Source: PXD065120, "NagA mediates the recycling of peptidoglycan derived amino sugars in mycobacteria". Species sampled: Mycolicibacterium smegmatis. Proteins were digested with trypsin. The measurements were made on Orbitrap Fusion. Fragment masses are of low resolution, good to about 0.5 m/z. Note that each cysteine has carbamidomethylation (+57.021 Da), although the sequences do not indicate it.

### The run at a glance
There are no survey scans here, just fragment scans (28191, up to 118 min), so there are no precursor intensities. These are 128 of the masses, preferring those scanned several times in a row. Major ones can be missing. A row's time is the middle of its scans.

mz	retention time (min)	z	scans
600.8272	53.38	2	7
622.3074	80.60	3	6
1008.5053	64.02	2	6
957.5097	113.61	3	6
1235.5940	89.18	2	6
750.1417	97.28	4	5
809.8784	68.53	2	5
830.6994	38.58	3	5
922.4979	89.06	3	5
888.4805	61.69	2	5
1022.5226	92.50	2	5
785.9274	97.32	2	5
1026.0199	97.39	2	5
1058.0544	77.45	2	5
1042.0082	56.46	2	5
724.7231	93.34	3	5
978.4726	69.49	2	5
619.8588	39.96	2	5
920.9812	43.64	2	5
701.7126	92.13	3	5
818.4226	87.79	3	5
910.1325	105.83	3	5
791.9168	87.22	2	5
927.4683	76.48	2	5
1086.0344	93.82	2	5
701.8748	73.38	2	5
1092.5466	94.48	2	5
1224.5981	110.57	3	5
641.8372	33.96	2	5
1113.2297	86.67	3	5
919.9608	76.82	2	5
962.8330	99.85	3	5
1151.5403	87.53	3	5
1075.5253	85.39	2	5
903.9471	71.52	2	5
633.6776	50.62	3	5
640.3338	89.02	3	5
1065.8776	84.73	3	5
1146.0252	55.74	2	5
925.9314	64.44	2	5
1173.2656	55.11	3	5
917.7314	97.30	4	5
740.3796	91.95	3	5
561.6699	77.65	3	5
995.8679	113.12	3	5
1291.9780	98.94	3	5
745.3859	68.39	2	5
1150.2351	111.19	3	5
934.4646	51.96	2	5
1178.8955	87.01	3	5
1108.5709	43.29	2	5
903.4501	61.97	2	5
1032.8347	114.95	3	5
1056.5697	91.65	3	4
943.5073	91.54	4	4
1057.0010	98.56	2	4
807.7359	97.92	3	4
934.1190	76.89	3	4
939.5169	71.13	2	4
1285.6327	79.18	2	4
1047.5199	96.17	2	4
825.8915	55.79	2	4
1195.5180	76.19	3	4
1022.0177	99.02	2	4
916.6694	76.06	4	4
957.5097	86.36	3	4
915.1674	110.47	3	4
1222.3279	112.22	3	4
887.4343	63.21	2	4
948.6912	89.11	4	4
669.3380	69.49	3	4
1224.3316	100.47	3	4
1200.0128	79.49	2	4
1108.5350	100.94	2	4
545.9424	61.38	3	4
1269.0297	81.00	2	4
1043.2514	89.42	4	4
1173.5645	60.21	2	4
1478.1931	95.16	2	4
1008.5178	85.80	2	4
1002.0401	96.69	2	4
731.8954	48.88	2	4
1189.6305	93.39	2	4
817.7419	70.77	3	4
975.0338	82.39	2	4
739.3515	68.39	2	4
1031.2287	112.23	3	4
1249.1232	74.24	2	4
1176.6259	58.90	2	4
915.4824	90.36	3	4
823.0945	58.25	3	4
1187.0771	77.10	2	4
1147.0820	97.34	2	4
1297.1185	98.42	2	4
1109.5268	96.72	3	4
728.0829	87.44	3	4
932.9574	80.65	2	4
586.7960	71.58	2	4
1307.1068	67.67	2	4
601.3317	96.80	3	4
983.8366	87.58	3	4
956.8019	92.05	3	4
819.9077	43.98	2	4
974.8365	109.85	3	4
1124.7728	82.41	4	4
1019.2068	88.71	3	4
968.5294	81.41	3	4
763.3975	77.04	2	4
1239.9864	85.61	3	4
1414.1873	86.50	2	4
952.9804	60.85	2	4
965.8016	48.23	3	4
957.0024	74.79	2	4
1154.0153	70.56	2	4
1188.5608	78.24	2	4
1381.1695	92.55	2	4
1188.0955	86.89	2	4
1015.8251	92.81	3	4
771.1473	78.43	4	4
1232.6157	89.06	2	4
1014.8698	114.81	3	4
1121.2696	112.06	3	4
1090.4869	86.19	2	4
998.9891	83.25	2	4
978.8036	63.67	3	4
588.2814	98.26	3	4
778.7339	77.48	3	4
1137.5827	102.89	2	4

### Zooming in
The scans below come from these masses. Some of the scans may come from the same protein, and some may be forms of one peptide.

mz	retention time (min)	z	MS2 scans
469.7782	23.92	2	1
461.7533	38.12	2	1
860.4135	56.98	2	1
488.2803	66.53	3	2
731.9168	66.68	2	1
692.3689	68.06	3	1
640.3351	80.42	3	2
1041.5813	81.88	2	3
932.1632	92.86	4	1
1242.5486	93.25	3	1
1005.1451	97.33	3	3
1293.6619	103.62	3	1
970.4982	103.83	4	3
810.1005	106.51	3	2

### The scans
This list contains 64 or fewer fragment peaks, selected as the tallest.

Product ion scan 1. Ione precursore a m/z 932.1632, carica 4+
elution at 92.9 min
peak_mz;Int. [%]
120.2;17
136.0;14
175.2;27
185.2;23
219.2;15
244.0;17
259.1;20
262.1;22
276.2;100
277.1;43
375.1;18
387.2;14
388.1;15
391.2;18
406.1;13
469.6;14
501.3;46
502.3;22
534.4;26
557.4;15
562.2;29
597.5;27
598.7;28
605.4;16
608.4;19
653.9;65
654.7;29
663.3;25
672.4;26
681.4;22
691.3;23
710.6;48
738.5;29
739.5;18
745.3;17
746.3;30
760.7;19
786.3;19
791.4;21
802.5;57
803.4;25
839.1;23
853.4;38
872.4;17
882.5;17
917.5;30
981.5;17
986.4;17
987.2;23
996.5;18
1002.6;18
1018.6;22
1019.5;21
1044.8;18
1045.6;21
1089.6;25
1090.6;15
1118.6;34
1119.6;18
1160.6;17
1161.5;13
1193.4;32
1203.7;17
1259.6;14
Interpreted peaks: 175.2 -> y1 +R | 276.2 -> y2 +T | 391.2 -> y3 +D | 853.4 -> y6 +YWI | 981.5 -> y7 +Q | 839.1 -> y13++ | 882.5 -> y14++ +S | 387.2 -> b3 +TRE | 663.3 -> b5 +FE | 791.4 -> b6 +Q | 534.4 -> b4 or b8++ | 672.4 -> b10++ or y5-H2O | 746.3 -> y18+++ or b11++ | 1118.6 -> y8 or y18++ | 120.2 -> imm F | 136.0 -> imm Y
Leading candidate: TREFEQM[+15.9949]EM[+15.9949]EFFVEPSTAAEWHQYWIDTR
How sure: 0.99
Protein: Glycine--tRNA ligase (glyS, A0R0R9)

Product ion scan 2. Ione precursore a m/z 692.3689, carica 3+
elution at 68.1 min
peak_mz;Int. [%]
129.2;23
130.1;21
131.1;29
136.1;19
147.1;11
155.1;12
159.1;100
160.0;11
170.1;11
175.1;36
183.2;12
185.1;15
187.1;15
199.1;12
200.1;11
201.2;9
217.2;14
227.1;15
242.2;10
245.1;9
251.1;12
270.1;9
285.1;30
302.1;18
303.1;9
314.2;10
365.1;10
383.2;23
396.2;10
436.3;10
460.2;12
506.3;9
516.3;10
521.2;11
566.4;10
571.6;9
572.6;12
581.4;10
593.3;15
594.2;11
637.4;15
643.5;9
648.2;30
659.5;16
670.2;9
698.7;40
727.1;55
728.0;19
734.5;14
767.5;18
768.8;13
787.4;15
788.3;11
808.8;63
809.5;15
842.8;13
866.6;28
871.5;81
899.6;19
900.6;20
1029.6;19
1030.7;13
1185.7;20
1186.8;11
Interpreted peaks: 175.1 -> y1 +R | 659.5 -> y5 | 787.4 -> y6 +K | 900.6 -> y7 +L | 1029.6 -> y8 +E | 1185.7 -> y10 +GV | 593.3 -> y10++ | 396.2 -> y10+++ | 698.7 -> y12++ +PL | 727.1 -> y13++ +G | 808.8 -> y14++ +Y | 460.2 -> b4 | 285.1 -> y2-H2O | 131.1 -> a2 | 136.1 -> imm Y | 1030.7 -> y8 M+1 | 1186.8 -> y10 M+1
Leading candidate: SAWDYGPLGVELKENIKR
How sure: 0.99
Protein: Glycine--tRNA ligase (glyS, A0R0R9)

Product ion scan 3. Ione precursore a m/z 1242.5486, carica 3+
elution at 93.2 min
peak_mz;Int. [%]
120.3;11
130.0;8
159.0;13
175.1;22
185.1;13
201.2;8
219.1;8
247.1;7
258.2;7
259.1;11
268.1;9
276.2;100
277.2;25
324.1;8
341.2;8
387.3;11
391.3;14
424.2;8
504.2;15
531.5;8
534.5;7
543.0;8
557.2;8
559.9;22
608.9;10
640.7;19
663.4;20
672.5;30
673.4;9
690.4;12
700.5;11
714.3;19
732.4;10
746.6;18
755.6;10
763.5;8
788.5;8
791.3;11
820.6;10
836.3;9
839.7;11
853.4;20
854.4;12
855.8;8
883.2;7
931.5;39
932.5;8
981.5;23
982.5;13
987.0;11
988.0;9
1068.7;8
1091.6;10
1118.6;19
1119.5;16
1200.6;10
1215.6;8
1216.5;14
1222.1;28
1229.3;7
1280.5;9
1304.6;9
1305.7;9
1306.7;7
The same neutral mass as scan 1, in a different charge state and at about the same time. Shared peaks include that scan's b3, b5, b6, y1, y2, y3, y6 and y7.
Interpreted peaks: 175.1 -> y1 +R | 276.2 -> y2 +T | 391.3 -> y3 +D | 504.2 -> y4 +I | 690.4 -> y5 +W | 853.4 -> y6 +Y | 981.5 -> y7 +Q | 1118.6 -> y8 +H | 559.9 -> y8++ | 788.5 -> y12++ | 387.3 -> b3 +TRE | 268.1 -> b4++ +F | 663.4 -> b5 +E | 791.3 -> b6 +Q | 672.5 -> b10++ | 259.1 -> y2-NH3 | 763.5 -> a6 | 1304.6 -> y9 or b21++ | 159.0 -> imm W | 854.4 -> y6 M+1 | 982.5 -> y7 M+1 | 1119.5 -> y8 M+1
Leading candidate: TREFEQM[+15.9949]EM[+15.9949]EFFVEPSTAAEWHQYWIDTR
How sure: 0.99
Protein: Glycine--tRNA ligase (glyS, A0R0R9)

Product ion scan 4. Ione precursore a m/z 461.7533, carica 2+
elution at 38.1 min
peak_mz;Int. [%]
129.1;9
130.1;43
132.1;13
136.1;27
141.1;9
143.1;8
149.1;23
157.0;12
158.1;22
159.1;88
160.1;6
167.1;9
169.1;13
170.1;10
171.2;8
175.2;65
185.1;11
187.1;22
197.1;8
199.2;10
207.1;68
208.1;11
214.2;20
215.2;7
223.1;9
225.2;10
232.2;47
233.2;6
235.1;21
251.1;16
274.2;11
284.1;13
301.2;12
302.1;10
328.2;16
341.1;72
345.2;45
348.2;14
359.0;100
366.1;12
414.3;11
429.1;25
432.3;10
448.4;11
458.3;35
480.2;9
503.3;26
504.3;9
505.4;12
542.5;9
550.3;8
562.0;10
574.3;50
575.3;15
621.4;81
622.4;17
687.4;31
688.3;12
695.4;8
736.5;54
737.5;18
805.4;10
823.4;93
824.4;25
Interpreted peaks: 175.2 -> y1 +R | 345.2 -> y3 +AV | 458.3 -> y4 +L | 621.4 -> y5 +Y | 736.5 -> y6 +D | 823.4 -> y7 +S | 187.1 -> b2 +VS | 158.1 -> y1-NH3 | 805.4 -> y7-H2O | 169.1 -> b2-H2O | 284.1 -> b3-H2O | 159.1 -> a2 | 274.2 -> y2 or a3 | 136.1 -> imm Y | 622.4 -> y5 M+1 | 737.5 -> y6 M+1 | 824.4 -> y7 M+1
Leading candidate: VSDYLAVR
How sure: 0.99
Protein: Glycine--tRNA ligase (glyS, A0R0R9)

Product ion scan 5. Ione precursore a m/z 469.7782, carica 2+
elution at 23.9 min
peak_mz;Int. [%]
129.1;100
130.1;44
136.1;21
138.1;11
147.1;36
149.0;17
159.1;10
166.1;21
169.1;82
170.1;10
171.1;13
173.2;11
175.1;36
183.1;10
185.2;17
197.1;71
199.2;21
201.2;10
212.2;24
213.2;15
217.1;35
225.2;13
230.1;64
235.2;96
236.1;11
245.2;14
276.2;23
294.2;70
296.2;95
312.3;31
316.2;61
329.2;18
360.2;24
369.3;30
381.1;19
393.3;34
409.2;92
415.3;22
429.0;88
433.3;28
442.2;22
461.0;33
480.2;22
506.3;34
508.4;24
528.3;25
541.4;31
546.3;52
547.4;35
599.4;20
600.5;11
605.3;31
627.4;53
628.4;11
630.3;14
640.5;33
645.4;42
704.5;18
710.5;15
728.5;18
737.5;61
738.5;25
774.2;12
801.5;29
Interpreted peaks: 147.1 -> y1 +K | 294.2 -> y2 +M[+15.9949] | 393.3 -> y3 +V | 506.3 -> y4 +L | 605.3 -> y5 +V | 704.5 -> y6 +V | 801.5 -> y7 +P | 235.2 -> b2 +HP | 433.3 -> b4 +VV | 546.3 -> b5 +L | 645.4 -> b6 +V | 129.1 -> y1-H2O | 276.2 -> y2-H2O | 217.1 -> b2-H2O | 316.2 -> b3-H2O | 415.3 -> b4-H2O | 528.3 -> b5-H2O | 627.4 -> b6-H2O | 461.0 -> p-H2O++ | 628.4 -> b6-H2O M+1
Leading candidate: HPVVLVM[+15.9949]K
How sure: 0.99
Protein: Transmembrane protein (MSMEI_0821, I7G2I0)

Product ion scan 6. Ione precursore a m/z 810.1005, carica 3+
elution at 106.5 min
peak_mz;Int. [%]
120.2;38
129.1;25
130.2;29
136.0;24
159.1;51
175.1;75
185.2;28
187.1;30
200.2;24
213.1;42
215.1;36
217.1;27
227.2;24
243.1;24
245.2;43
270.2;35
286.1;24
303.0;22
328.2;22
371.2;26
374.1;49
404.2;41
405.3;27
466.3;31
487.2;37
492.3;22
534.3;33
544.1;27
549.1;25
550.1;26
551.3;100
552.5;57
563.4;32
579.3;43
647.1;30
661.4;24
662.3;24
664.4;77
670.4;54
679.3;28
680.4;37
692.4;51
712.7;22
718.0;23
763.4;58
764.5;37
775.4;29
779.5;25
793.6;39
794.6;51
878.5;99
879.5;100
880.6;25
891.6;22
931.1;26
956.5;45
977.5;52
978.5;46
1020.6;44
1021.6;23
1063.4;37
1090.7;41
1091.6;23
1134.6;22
Interpreted peaks: 175.1 -> y1 +R | 404.2 -> y3 +TQ | 551.3 -> y4 +F | 664.4 -> y5 +L | 763.4 -> y6 +V | 878.5 -> y7 +D | 977.5 -> y8 +V | 1090.7 -> y9 +L | 712.7 -> y12++ +GFE | 159.1 -> b2 +GT | 466.3 -> b5 +GHL | 579.3 -> b6 +L | 692.4 -> b7 +L | 793.6 -> b8 +T | 1063.4 -> b20++ | 286.1 -> y2-NH3 | 775.4 -> b8-H2O | 120.2 -> imm F | 764.5 -> y6 M+1 | 1091.6 -> y9 M+1
Leading candidate: GTGHLLLTPDGFELVDVLFTQR
How sure: 0.99
Protein: Transmembrane protein (MSMEI_0821, I7G2I0)

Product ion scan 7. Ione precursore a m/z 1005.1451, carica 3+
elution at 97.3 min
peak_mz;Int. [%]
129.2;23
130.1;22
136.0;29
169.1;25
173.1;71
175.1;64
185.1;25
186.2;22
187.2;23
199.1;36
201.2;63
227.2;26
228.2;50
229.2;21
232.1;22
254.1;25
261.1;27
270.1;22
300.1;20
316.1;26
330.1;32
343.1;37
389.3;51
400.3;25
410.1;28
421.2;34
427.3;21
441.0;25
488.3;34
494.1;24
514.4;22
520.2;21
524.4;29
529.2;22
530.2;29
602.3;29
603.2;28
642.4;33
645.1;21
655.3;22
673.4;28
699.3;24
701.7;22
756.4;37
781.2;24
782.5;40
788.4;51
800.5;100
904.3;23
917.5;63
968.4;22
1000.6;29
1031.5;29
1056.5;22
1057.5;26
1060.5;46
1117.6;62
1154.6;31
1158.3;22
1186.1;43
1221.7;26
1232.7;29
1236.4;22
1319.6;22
Interpreted peaks: 175.1 -> y1 +R | 389.3 -> y3 +TI | 488.3 -> y4 +V | 673.4 -> y6 +NA | 788.4 -> y7 +D | 917.5 -> y8 +E | 1117.6 -> y10 +SL | 1232.7 -> y11 +D | 1158.3 -> y20++ | 400.3 -> b3 +RQD | 529.2 -> b4 +E | 642.4 -> b5 +I | 699.3 -> b6 +G | 800.5 -> b7 +T | 1060.5 -> b9 +PY | 1319.6 -> b11 +CV | 270.1 -> y2-H2O | 655.3 -> y6-H2O | 968.4 -> y17-H2O++ | 129.2 -> a1 | 136.0 -> imm Y
Leading candidate: RQDEIGTPYCVTVDFDSLEDNAVTIR
How sure: 0.99
Protein: Glycine--tRNA ligase (glyS, A0R0R9)

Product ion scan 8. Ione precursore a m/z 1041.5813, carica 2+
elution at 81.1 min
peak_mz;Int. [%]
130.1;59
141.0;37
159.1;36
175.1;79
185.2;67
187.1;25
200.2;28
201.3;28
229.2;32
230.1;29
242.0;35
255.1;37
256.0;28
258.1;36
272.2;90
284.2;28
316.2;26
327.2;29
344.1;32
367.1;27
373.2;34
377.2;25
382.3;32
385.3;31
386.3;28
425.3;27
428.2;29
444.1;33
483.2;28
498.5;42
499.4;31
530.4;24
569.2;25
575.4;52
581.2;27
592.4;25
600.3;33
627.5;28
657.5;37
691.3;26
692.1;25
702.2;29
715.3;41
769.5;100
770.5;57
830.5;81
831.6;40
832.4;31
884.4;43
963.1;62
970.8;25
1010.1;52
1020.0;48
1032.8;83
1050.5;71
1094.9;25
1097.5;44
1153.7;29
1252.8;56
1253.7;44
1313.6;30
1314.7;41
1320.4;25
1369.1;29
Interpreted peaks: 175.1 -> y1 +R | 272.2 -> y2 +P | 385.3 -> y3 +L | 498.5 -> y4 +I | 769.5 -> y7 +SAI | 884.4 -> y8 +D | 1153.7 -> y11 +VGL | 1252.8 -> y12 +V | 187.1 -> b2 +SV | 444.1 -> b5 +VTG | 600.3 -> b6 +R | 715.3 -> b7 +D | 830.5 -> b8 +D | 1313.6 -> b13 | 657.5 -> b13++ | 159.1 -> a2 | 258.1 -> a3 | 1032.8 -> p-H2O++ | 770.5 -> y7 M+1 | 831.6 -> b8 M+1 | 1253.7 -> y12 M+1
Leading candidate: SVVTGRDDVVGLDSAIILPR
How sure: 0.99
Protein: Glycine--tRNA ligase (glyS, A0R0R9)

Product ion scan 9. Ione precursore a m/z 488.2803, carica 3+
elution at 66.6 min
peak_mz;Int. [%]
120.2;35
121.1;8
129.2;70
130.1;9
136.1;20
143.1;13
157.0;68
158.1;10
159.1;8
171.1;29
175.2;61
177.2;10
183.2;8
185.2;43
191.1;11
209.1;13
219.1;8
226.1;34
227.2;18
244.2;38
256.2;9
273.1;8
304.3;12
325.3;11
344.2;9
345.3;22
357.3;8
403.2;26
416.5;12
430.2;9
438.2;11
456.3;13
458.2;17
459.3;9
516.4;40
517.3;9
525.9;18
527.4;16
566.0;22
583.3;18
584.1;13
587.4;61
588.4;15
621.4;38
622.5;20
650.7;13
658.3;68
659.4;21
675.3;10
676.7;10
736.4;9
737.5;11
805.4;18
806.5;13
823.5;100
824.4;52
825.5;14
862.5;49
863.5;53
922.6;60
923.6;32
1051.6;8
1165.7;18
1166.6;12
Compared with scan 4, the neutral mass is about 540.33 Da heavier. Shared peaks include that scan's y1, y3, y4, y5, y6 and y7.
Interpreted peaks: 175.2 -> y1 +R | 345.3 -> y3 +AV | 458.2 -> y4 +L | 621.4 -> y5 +Y | 736.4 -> y6 +D | 823.5 -> y7 +S | 922.6 -> y8 +V | 525.9 -> y9++ +K | 1165.7 -> y10 +D | 583.3 -> y10++ | 675.3 -> y12++ +AI | 185.2 -> b2 +IA | 256.2 -> y2-H2O | 403.2 -> y7-H2O++ | 157.0 -> a2 or y1-H2O | 136.1 -> imm Y | 824.4 -> y7 M+1 | 923.6 -> y8 M+1 | 1166.6 -> y10 M+1
Leading candidate: IAIDKVSDYLAVR
How sure: 0.99
Protein: Glycine--tRNA ligase (glyS, A0R0R9)

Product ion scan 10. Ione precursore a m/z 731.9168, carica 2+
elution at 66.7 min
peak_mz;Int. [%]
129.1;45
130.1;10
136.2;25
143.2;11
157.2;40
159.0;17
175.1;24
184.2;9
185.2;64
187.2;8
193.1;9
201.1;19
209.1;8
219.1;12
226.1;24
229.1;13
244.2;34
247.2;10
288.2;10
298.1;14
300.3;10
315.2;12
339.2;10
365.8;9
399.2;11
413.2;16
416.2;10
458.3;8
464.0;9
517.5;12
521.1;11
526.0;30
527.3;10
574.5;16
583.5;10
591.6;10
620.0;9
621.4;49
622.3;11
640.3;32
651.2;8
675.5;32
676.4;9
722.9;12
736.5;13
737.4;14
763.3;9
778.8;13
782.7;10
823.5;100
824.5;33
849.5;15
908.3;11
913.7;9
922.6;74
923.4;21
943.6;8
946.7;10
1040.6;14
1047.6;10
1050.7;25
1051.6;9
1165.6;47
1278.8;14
The same neutral mass as scan 9, at another charge and at about the same time. The peaks in common include that scan's y5, y6, y7, y8, y9++, y10, y10++ and y12++.
Interpreted peaks: 175.1 -> y1 +R | 458.3 -> y4 +LAV | 621.4 -> y5 +Y | 736.5 -> y6 +D | 823.5 -> y7 +S | 922.6 -> y8 +V | 1050.7 -> y9 +K | 526.0 -> y9++ | 1165.6 -> y10 +D | 583.5 -> y10++ | 1278.8 -> y11 +I | 675.5 -> y12++ +A | 185.2 -> b2 +IA | 298.1 -> b3 +I | 413.2 -> b4 +D | 157.2 -> a2 | 640.3 -> b6 or y11++ | 722.9 -> p-H2O++ | 136.2 -> imm Y | 824.5 -> y7 M+1 | 923.4 -> y8 M+1 | 1051.6 -> y9 M+1
Leading candidate: IAIDKVSDYLAVR
How sure: 0.99
Protein: Glycine--tRNA ligase (glyS, A0R0R9)

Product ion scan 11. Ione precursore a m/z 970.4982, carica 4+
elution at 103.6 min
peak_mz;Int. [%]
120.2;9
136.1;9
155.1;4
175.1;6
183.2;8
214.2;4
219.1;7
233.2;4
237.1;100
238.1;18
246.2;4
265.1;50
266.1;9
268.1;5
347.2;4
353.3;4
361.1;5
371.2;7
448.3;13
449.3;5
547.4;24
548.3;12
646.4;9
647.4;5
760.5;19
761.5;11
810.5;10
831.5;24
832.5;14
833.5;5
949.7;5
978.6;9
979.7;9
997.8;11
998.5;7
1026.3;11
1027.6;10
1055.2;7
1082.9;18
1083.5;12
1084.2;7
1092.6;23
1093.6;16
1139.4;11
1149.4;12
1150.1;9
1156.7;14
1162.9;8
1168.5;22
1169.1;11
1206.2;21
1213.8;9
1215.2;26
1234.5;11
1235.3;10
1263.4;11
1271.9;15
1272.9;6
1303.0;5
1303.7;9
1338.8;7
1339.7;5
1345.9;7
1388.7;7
Interpreted peaks: 175.1 -> y1 +R | 246.2 -> y2 +A | 347.2 -> y3 +T | 448.3 -> y4 +T | 547.4 -> y5 +V | 646.4 -> y6 +V | 760.5 -> y7 +N | 831.5 -> y8 +A | 978.6 -> y9 +F | 1092.6 -> y10 +N | 1338.8 -> y12 +FV | 1234.5 -> y22++ | 1303.0 -> y23++ +H | 265.1 -> b2 +TY | 237.1 -> a2 | 120.2 -> imm F | 136.1 -> imm Y | 449.3 -> y4 M+1 | 548.3 -> y5 M+1 | 647.4 -> y6 M+1 | 761.5 -> y7 M+1 | 832.5 -> y8 M+1 | 1093.6 -> y10 M+1 | 1339.7 -> y12 M+1
Leading candidate: TYLGPIESEDGLHYLRPETAQGIFVNFANVVTTAR
How sure: 0.90
Protein: Glycine--tRNA ligase (glyS, A0R0R9)

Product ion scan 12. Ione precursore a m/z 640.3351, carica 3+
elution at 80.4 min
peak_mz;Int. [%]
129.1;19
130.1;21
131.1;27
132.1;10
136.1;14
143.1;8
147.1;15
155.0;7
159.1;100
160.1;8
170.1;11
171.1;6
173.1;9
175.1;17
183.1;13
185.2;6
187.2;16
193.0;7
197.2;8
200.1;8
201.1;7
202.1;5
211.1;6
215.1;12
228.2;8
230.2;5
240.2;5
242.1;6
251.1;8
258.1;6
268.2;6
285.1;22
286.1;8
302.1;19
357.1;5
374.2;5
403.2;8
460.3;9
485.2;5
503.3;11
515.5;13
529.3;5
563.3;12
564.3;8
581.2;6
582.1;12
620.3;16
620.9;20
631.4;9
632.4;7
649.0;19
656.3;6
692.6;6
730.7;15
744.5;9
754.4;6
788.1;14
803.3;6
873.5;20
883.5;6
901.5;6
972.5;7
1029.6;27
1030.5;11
Against scan 2, the neutral mass is about 156.10 Da lighter. The peaks in common include scan 2's b4. Shifted by that mass: scan 2's y5 to 503.3 (y4 here), y6 to 631.4 (y5 here), y7 to 744.5 (y6 here), y8 to 873.5 (y7 here), y10 to 1029.6 (y9 here).
Interpreted peaks: 147.1 -> y1 +K | 374.2 -> y3 +NI | 503.3 -> y4 +E | 631.4 -> y5 +K | 744.5 -> y6 +L | 873.5 -> y7 +E | 972.5 -> y8 +V | 1029.6 -> y9 +G | 515.5 -> y9++ | 620.3 -> y11++ +PL | 649.0 -> y12++ +G | 730.7 -> y13++ +Y | 788.1 -> y14++ +D | 173.1 -> b3++ +SAW | 460.3 -> b4 +D | 129.1 -> y1-H2O | 130.1 -> y1-NH3 | 242.1 -> y2-H2O | 131.1 -> a2 | 136.1 -> imm Y | 1030.5 -> y9 M+1
Leading candidate: SAWDYGPLGVELKENIK
How sure: 0.99
Protein: Glycine--tRNA ligase (glyS, A0R0R9)

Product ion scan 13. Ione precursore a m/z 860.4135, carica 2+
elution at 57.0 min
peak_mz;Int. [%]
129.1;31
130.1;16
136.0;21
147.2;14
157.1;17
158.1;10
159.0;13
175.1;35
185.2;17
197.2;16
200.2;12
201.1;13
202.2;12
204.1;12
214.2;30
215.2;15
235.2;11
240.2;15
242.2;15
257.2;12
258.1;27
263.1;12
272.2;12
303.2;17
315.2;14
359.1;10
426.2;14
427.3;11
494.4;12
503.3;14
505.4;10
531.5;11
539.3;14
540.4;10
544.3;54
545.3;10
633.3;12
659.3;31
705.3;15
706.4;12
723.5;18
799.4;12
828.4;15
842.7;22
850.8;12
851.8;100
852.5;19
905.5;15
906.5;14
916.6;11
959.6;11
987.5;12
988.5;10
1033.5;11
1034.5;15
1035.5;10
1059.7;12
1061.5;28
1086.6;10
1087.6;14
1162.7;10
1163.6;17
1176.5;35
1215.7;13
Interpreted peaks: 175.1 -> y1 +R | 544.3 -> y6 | 659.3 -> y7 +D | 799.4 -> b6 | 1061.5 -> b8 +FD | 1176.5 -> b9 +D | 157.1 -> y1-H2O | 214.2 -> y2-H2O | 129.1 -> a1 | 1033.5 -> a8 or y10-NH3 | 851.8 -> p-H2O++ | 159.0 -> imm W | 545.3 -> y6 M+1
Leading candidate: RNWNVEFDDAGAIGR
How sure: 0.90
Protein: Glycine--tRNA ligase (glyS, A0R0R9)

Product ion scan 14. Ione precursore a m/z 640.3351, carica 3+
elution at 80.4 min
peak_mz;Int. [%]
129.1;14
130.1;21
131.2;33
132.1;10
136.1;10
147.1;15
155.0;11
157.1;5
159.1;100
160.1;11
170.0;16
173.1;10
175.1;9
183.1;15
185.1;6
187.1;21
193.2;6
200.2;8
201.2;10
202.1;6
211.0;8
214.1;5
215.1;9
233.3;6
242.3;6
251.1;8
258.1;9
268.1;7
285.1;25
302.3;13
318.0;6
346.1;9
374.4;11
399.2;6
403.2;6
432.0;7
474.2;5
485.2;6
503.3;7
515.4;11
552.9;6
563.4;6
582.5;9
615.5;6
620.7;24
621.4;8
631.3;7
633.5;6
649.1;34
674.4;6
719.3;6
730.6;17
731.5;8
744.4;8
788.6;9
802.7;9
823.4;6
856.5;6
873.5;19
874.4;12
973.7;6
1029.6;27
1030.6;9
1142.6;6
The same precursor as scan 12 and at about the same time. Recurring here: scan 12's y5, y6, y7, y9, y9++, y11++, y12++ and y13++.
Interpreted peaks: 147.1 -> y1 +K | 374.4 -> y3 +NI | 503.3 -> y4 +E | 631.3 -> y5 +K | 744.4 -> y6 +L | 873.5 -> y7 +E | 1029.6 -> y9 +GV | 515.4 -> y9++ | 1142.6 -> y10 +L | 620.7 -> y11++ +P | 649.1 -> y12++ +G | 730.6 -> y13++ +Y | 173.1 -> b3++ +SAW | 474.2 -> b9++ | 129.1 -> y1-H2O | 130.1 -> y1-NH3 | 242.3 -> y2-H2O | 485.2 -> y4-H2O | 856.5 -> y7-NH3 | 131.2 -> a2 | 136.1 -> imm Y | 874.4 -> y7 M+1 | 1030.6 -> y9 M+1
Leading candidate: SAWDYGPLGVELKENIK
How sure: 0.99
Protein: Glycine--tRNA ligase (glyS, A0R0R9)

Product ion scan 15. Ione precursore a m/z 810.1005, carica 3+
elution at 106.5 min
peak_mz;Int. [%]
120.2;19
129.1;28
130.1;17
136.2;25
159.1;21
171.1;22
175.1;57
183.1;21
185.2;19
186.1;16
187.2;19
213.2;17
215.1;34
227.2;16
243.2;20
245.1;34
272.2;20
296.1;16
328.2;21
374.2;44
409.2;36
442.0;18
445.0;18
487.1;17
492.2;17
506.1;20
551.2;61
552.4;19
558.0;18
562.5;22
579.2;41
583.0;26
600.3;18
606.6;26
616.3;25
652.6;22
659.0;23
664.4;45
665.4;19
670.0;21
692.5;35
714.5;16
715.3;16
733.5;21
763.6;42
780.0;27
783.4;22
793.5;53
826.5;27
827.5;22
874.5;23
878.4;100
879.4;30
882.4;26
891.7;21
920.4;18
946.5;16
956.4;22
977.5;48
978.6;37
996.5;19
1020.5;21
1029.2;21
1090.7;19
Same precursor as scan 6 and at about the same time. Shared peaks include scan 6's b8, y1, y4, y5, y6, y7, y8 and y9.
Interpreted peaks: 175.1 -> y1 +R | 551.2 -> y4 +FTQ | 664.4 -> y5 +L | 763.6 -> y6 +V | 878.4 -> y7 +D | 977.5 -> y8 +V | 1090.7 -> y9 +L | 159.1 -> b2 +GT | 579.2 -> b6 | 692.5 -> b7 +L | 793.5 -> b8 +T | 670.0 -> b13++ | 120.2 -> imm F | 552.4 -> y4 M+1 | 665.4 -> y5 M+1 | 879.4 -> y7 M+1 | 978.6 -> y8 M+1
Leading candidate: GTGHLLLTPDGFELVDVLFTQR
How sure: 0.99
Protein: Transmembrane protein (MSMEI_0821, I7G2I0)

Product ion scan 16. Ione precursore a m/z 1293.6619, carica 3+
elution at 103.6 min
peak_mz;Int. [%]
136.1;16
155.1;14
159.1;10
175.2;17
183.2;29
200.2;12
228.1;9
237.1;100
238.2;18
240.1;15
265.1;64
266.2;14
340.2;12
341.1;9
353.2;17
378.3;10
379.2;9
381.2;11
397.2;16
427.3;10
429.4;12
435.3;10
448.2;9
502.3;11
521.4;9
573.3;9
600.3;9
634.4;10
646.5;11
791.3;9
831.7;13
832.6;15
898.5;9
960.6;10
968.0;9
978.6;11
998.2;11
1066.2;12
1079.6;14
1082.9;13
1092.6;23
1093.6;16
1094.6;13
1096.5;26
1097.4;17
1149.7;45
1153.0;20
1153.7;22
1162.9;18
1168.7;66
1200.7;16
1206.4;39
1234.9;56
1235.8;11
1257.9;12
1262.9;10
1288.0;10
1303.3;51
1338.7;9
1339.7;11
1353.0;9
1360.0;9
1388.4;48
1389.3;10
Same neutral mass as scan 11, at another charge and at about the same time. The peaks in common include scan 11's b2, y1, y4, y6, y8, y9, y10 and y12.
Interpreted peaks: 175.2 -> y1 +R | 448.2 -> y4 +TTA | 646.5 -> y6 +VV | 831.7 -> y8 +AN | 978.6 -> y9 +F | 1092.6 -> y10 +N | 1338.7 -> y12 +FV | 1096.5 -> y20++ | 1153.0 -> y21++ +L | 265.1 -> b2 +TY | 378.3 -> b3 +L | 435.3 -> b4 +G | 791.3 -> b21+++ | 968.0 -> b26+++ | 228.1 -> y2-H2O | 237.1 -> a2 | 960.6 -> y9-H2O or y18-H2O++ | 1288.0 -> p-H2O+++ | 136.1 -> imm Y | 1093.6 -> y10 M+1
Leading candidate: TYLGPIESEDGLHYLRPETAQGIFVNFANVVTTAR
How sure: 0.90
Protein: Glycine--tRNA ligase (glyS, A0R0R9)

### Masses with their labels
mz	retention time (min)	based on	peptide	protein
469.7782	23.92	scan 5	HPVVLVM[+15.9949]K	Transmembrane protein (I7G2I0)
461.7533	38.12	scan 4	VSDYLAVR	glyS
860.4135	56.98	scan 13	RNWNVEFDDAGAIGR	glyS
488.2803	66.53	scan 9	IAIDKVSDYLAVR	glyS
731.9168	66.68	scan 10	IAIDKVSDYLAVR	glyS
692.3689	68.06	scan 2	SAWDYGPLGVELKENIKR	glyS
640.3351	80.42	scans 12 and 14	SAWDYGPLGVELKENIK	glyS
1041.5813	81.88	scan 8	SVVTGRDDVVGLDSAIILPR	glyS
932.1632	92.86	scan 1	TREFEQM[+15.9949]EM[+15.9949]EFFVEPSTAAEWHQYWIDTR	glyS
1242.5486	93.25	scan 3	TREFEQM[+15.9949]EM[+15.9949]EFFVEPSTAAEWHQYWIDTR	glyS
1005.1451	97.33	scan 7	RQDEIGTPYCVTVDFDSLEDNAVTIR	glyS
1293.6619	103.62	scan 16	TYLGPIESEDGLHYLRPETAQGIFVNFANVVTTAR	glyS
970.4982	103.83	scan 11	TYLGPIESEDGLHYLRPETAQGIFVNFANVVTTAR	glyS
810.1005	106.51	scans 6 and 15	GTGHLLLTPDGFELVDVLFTQR	Transmembrane protein (I7G2I0)

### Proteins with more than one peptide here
- Scans 1, 2, 3, 4, 7, 8, 9, 10, 11, 12, 13, 14 and 16: 9 peptides of Glycine--tRNA ligase (glyS, A0R0R9). These scans cover residues 30-47, 52-71, 146-180, 207-235, 392-406, 410-435 and 445-457 of its 461 residues.
- Scans 5, 6 and 15: 2 peptides of Transmembrane protein (MSMEI_0821, I7G2I0). These scans cover residues 155-176 and 196-203 of its 257 residues.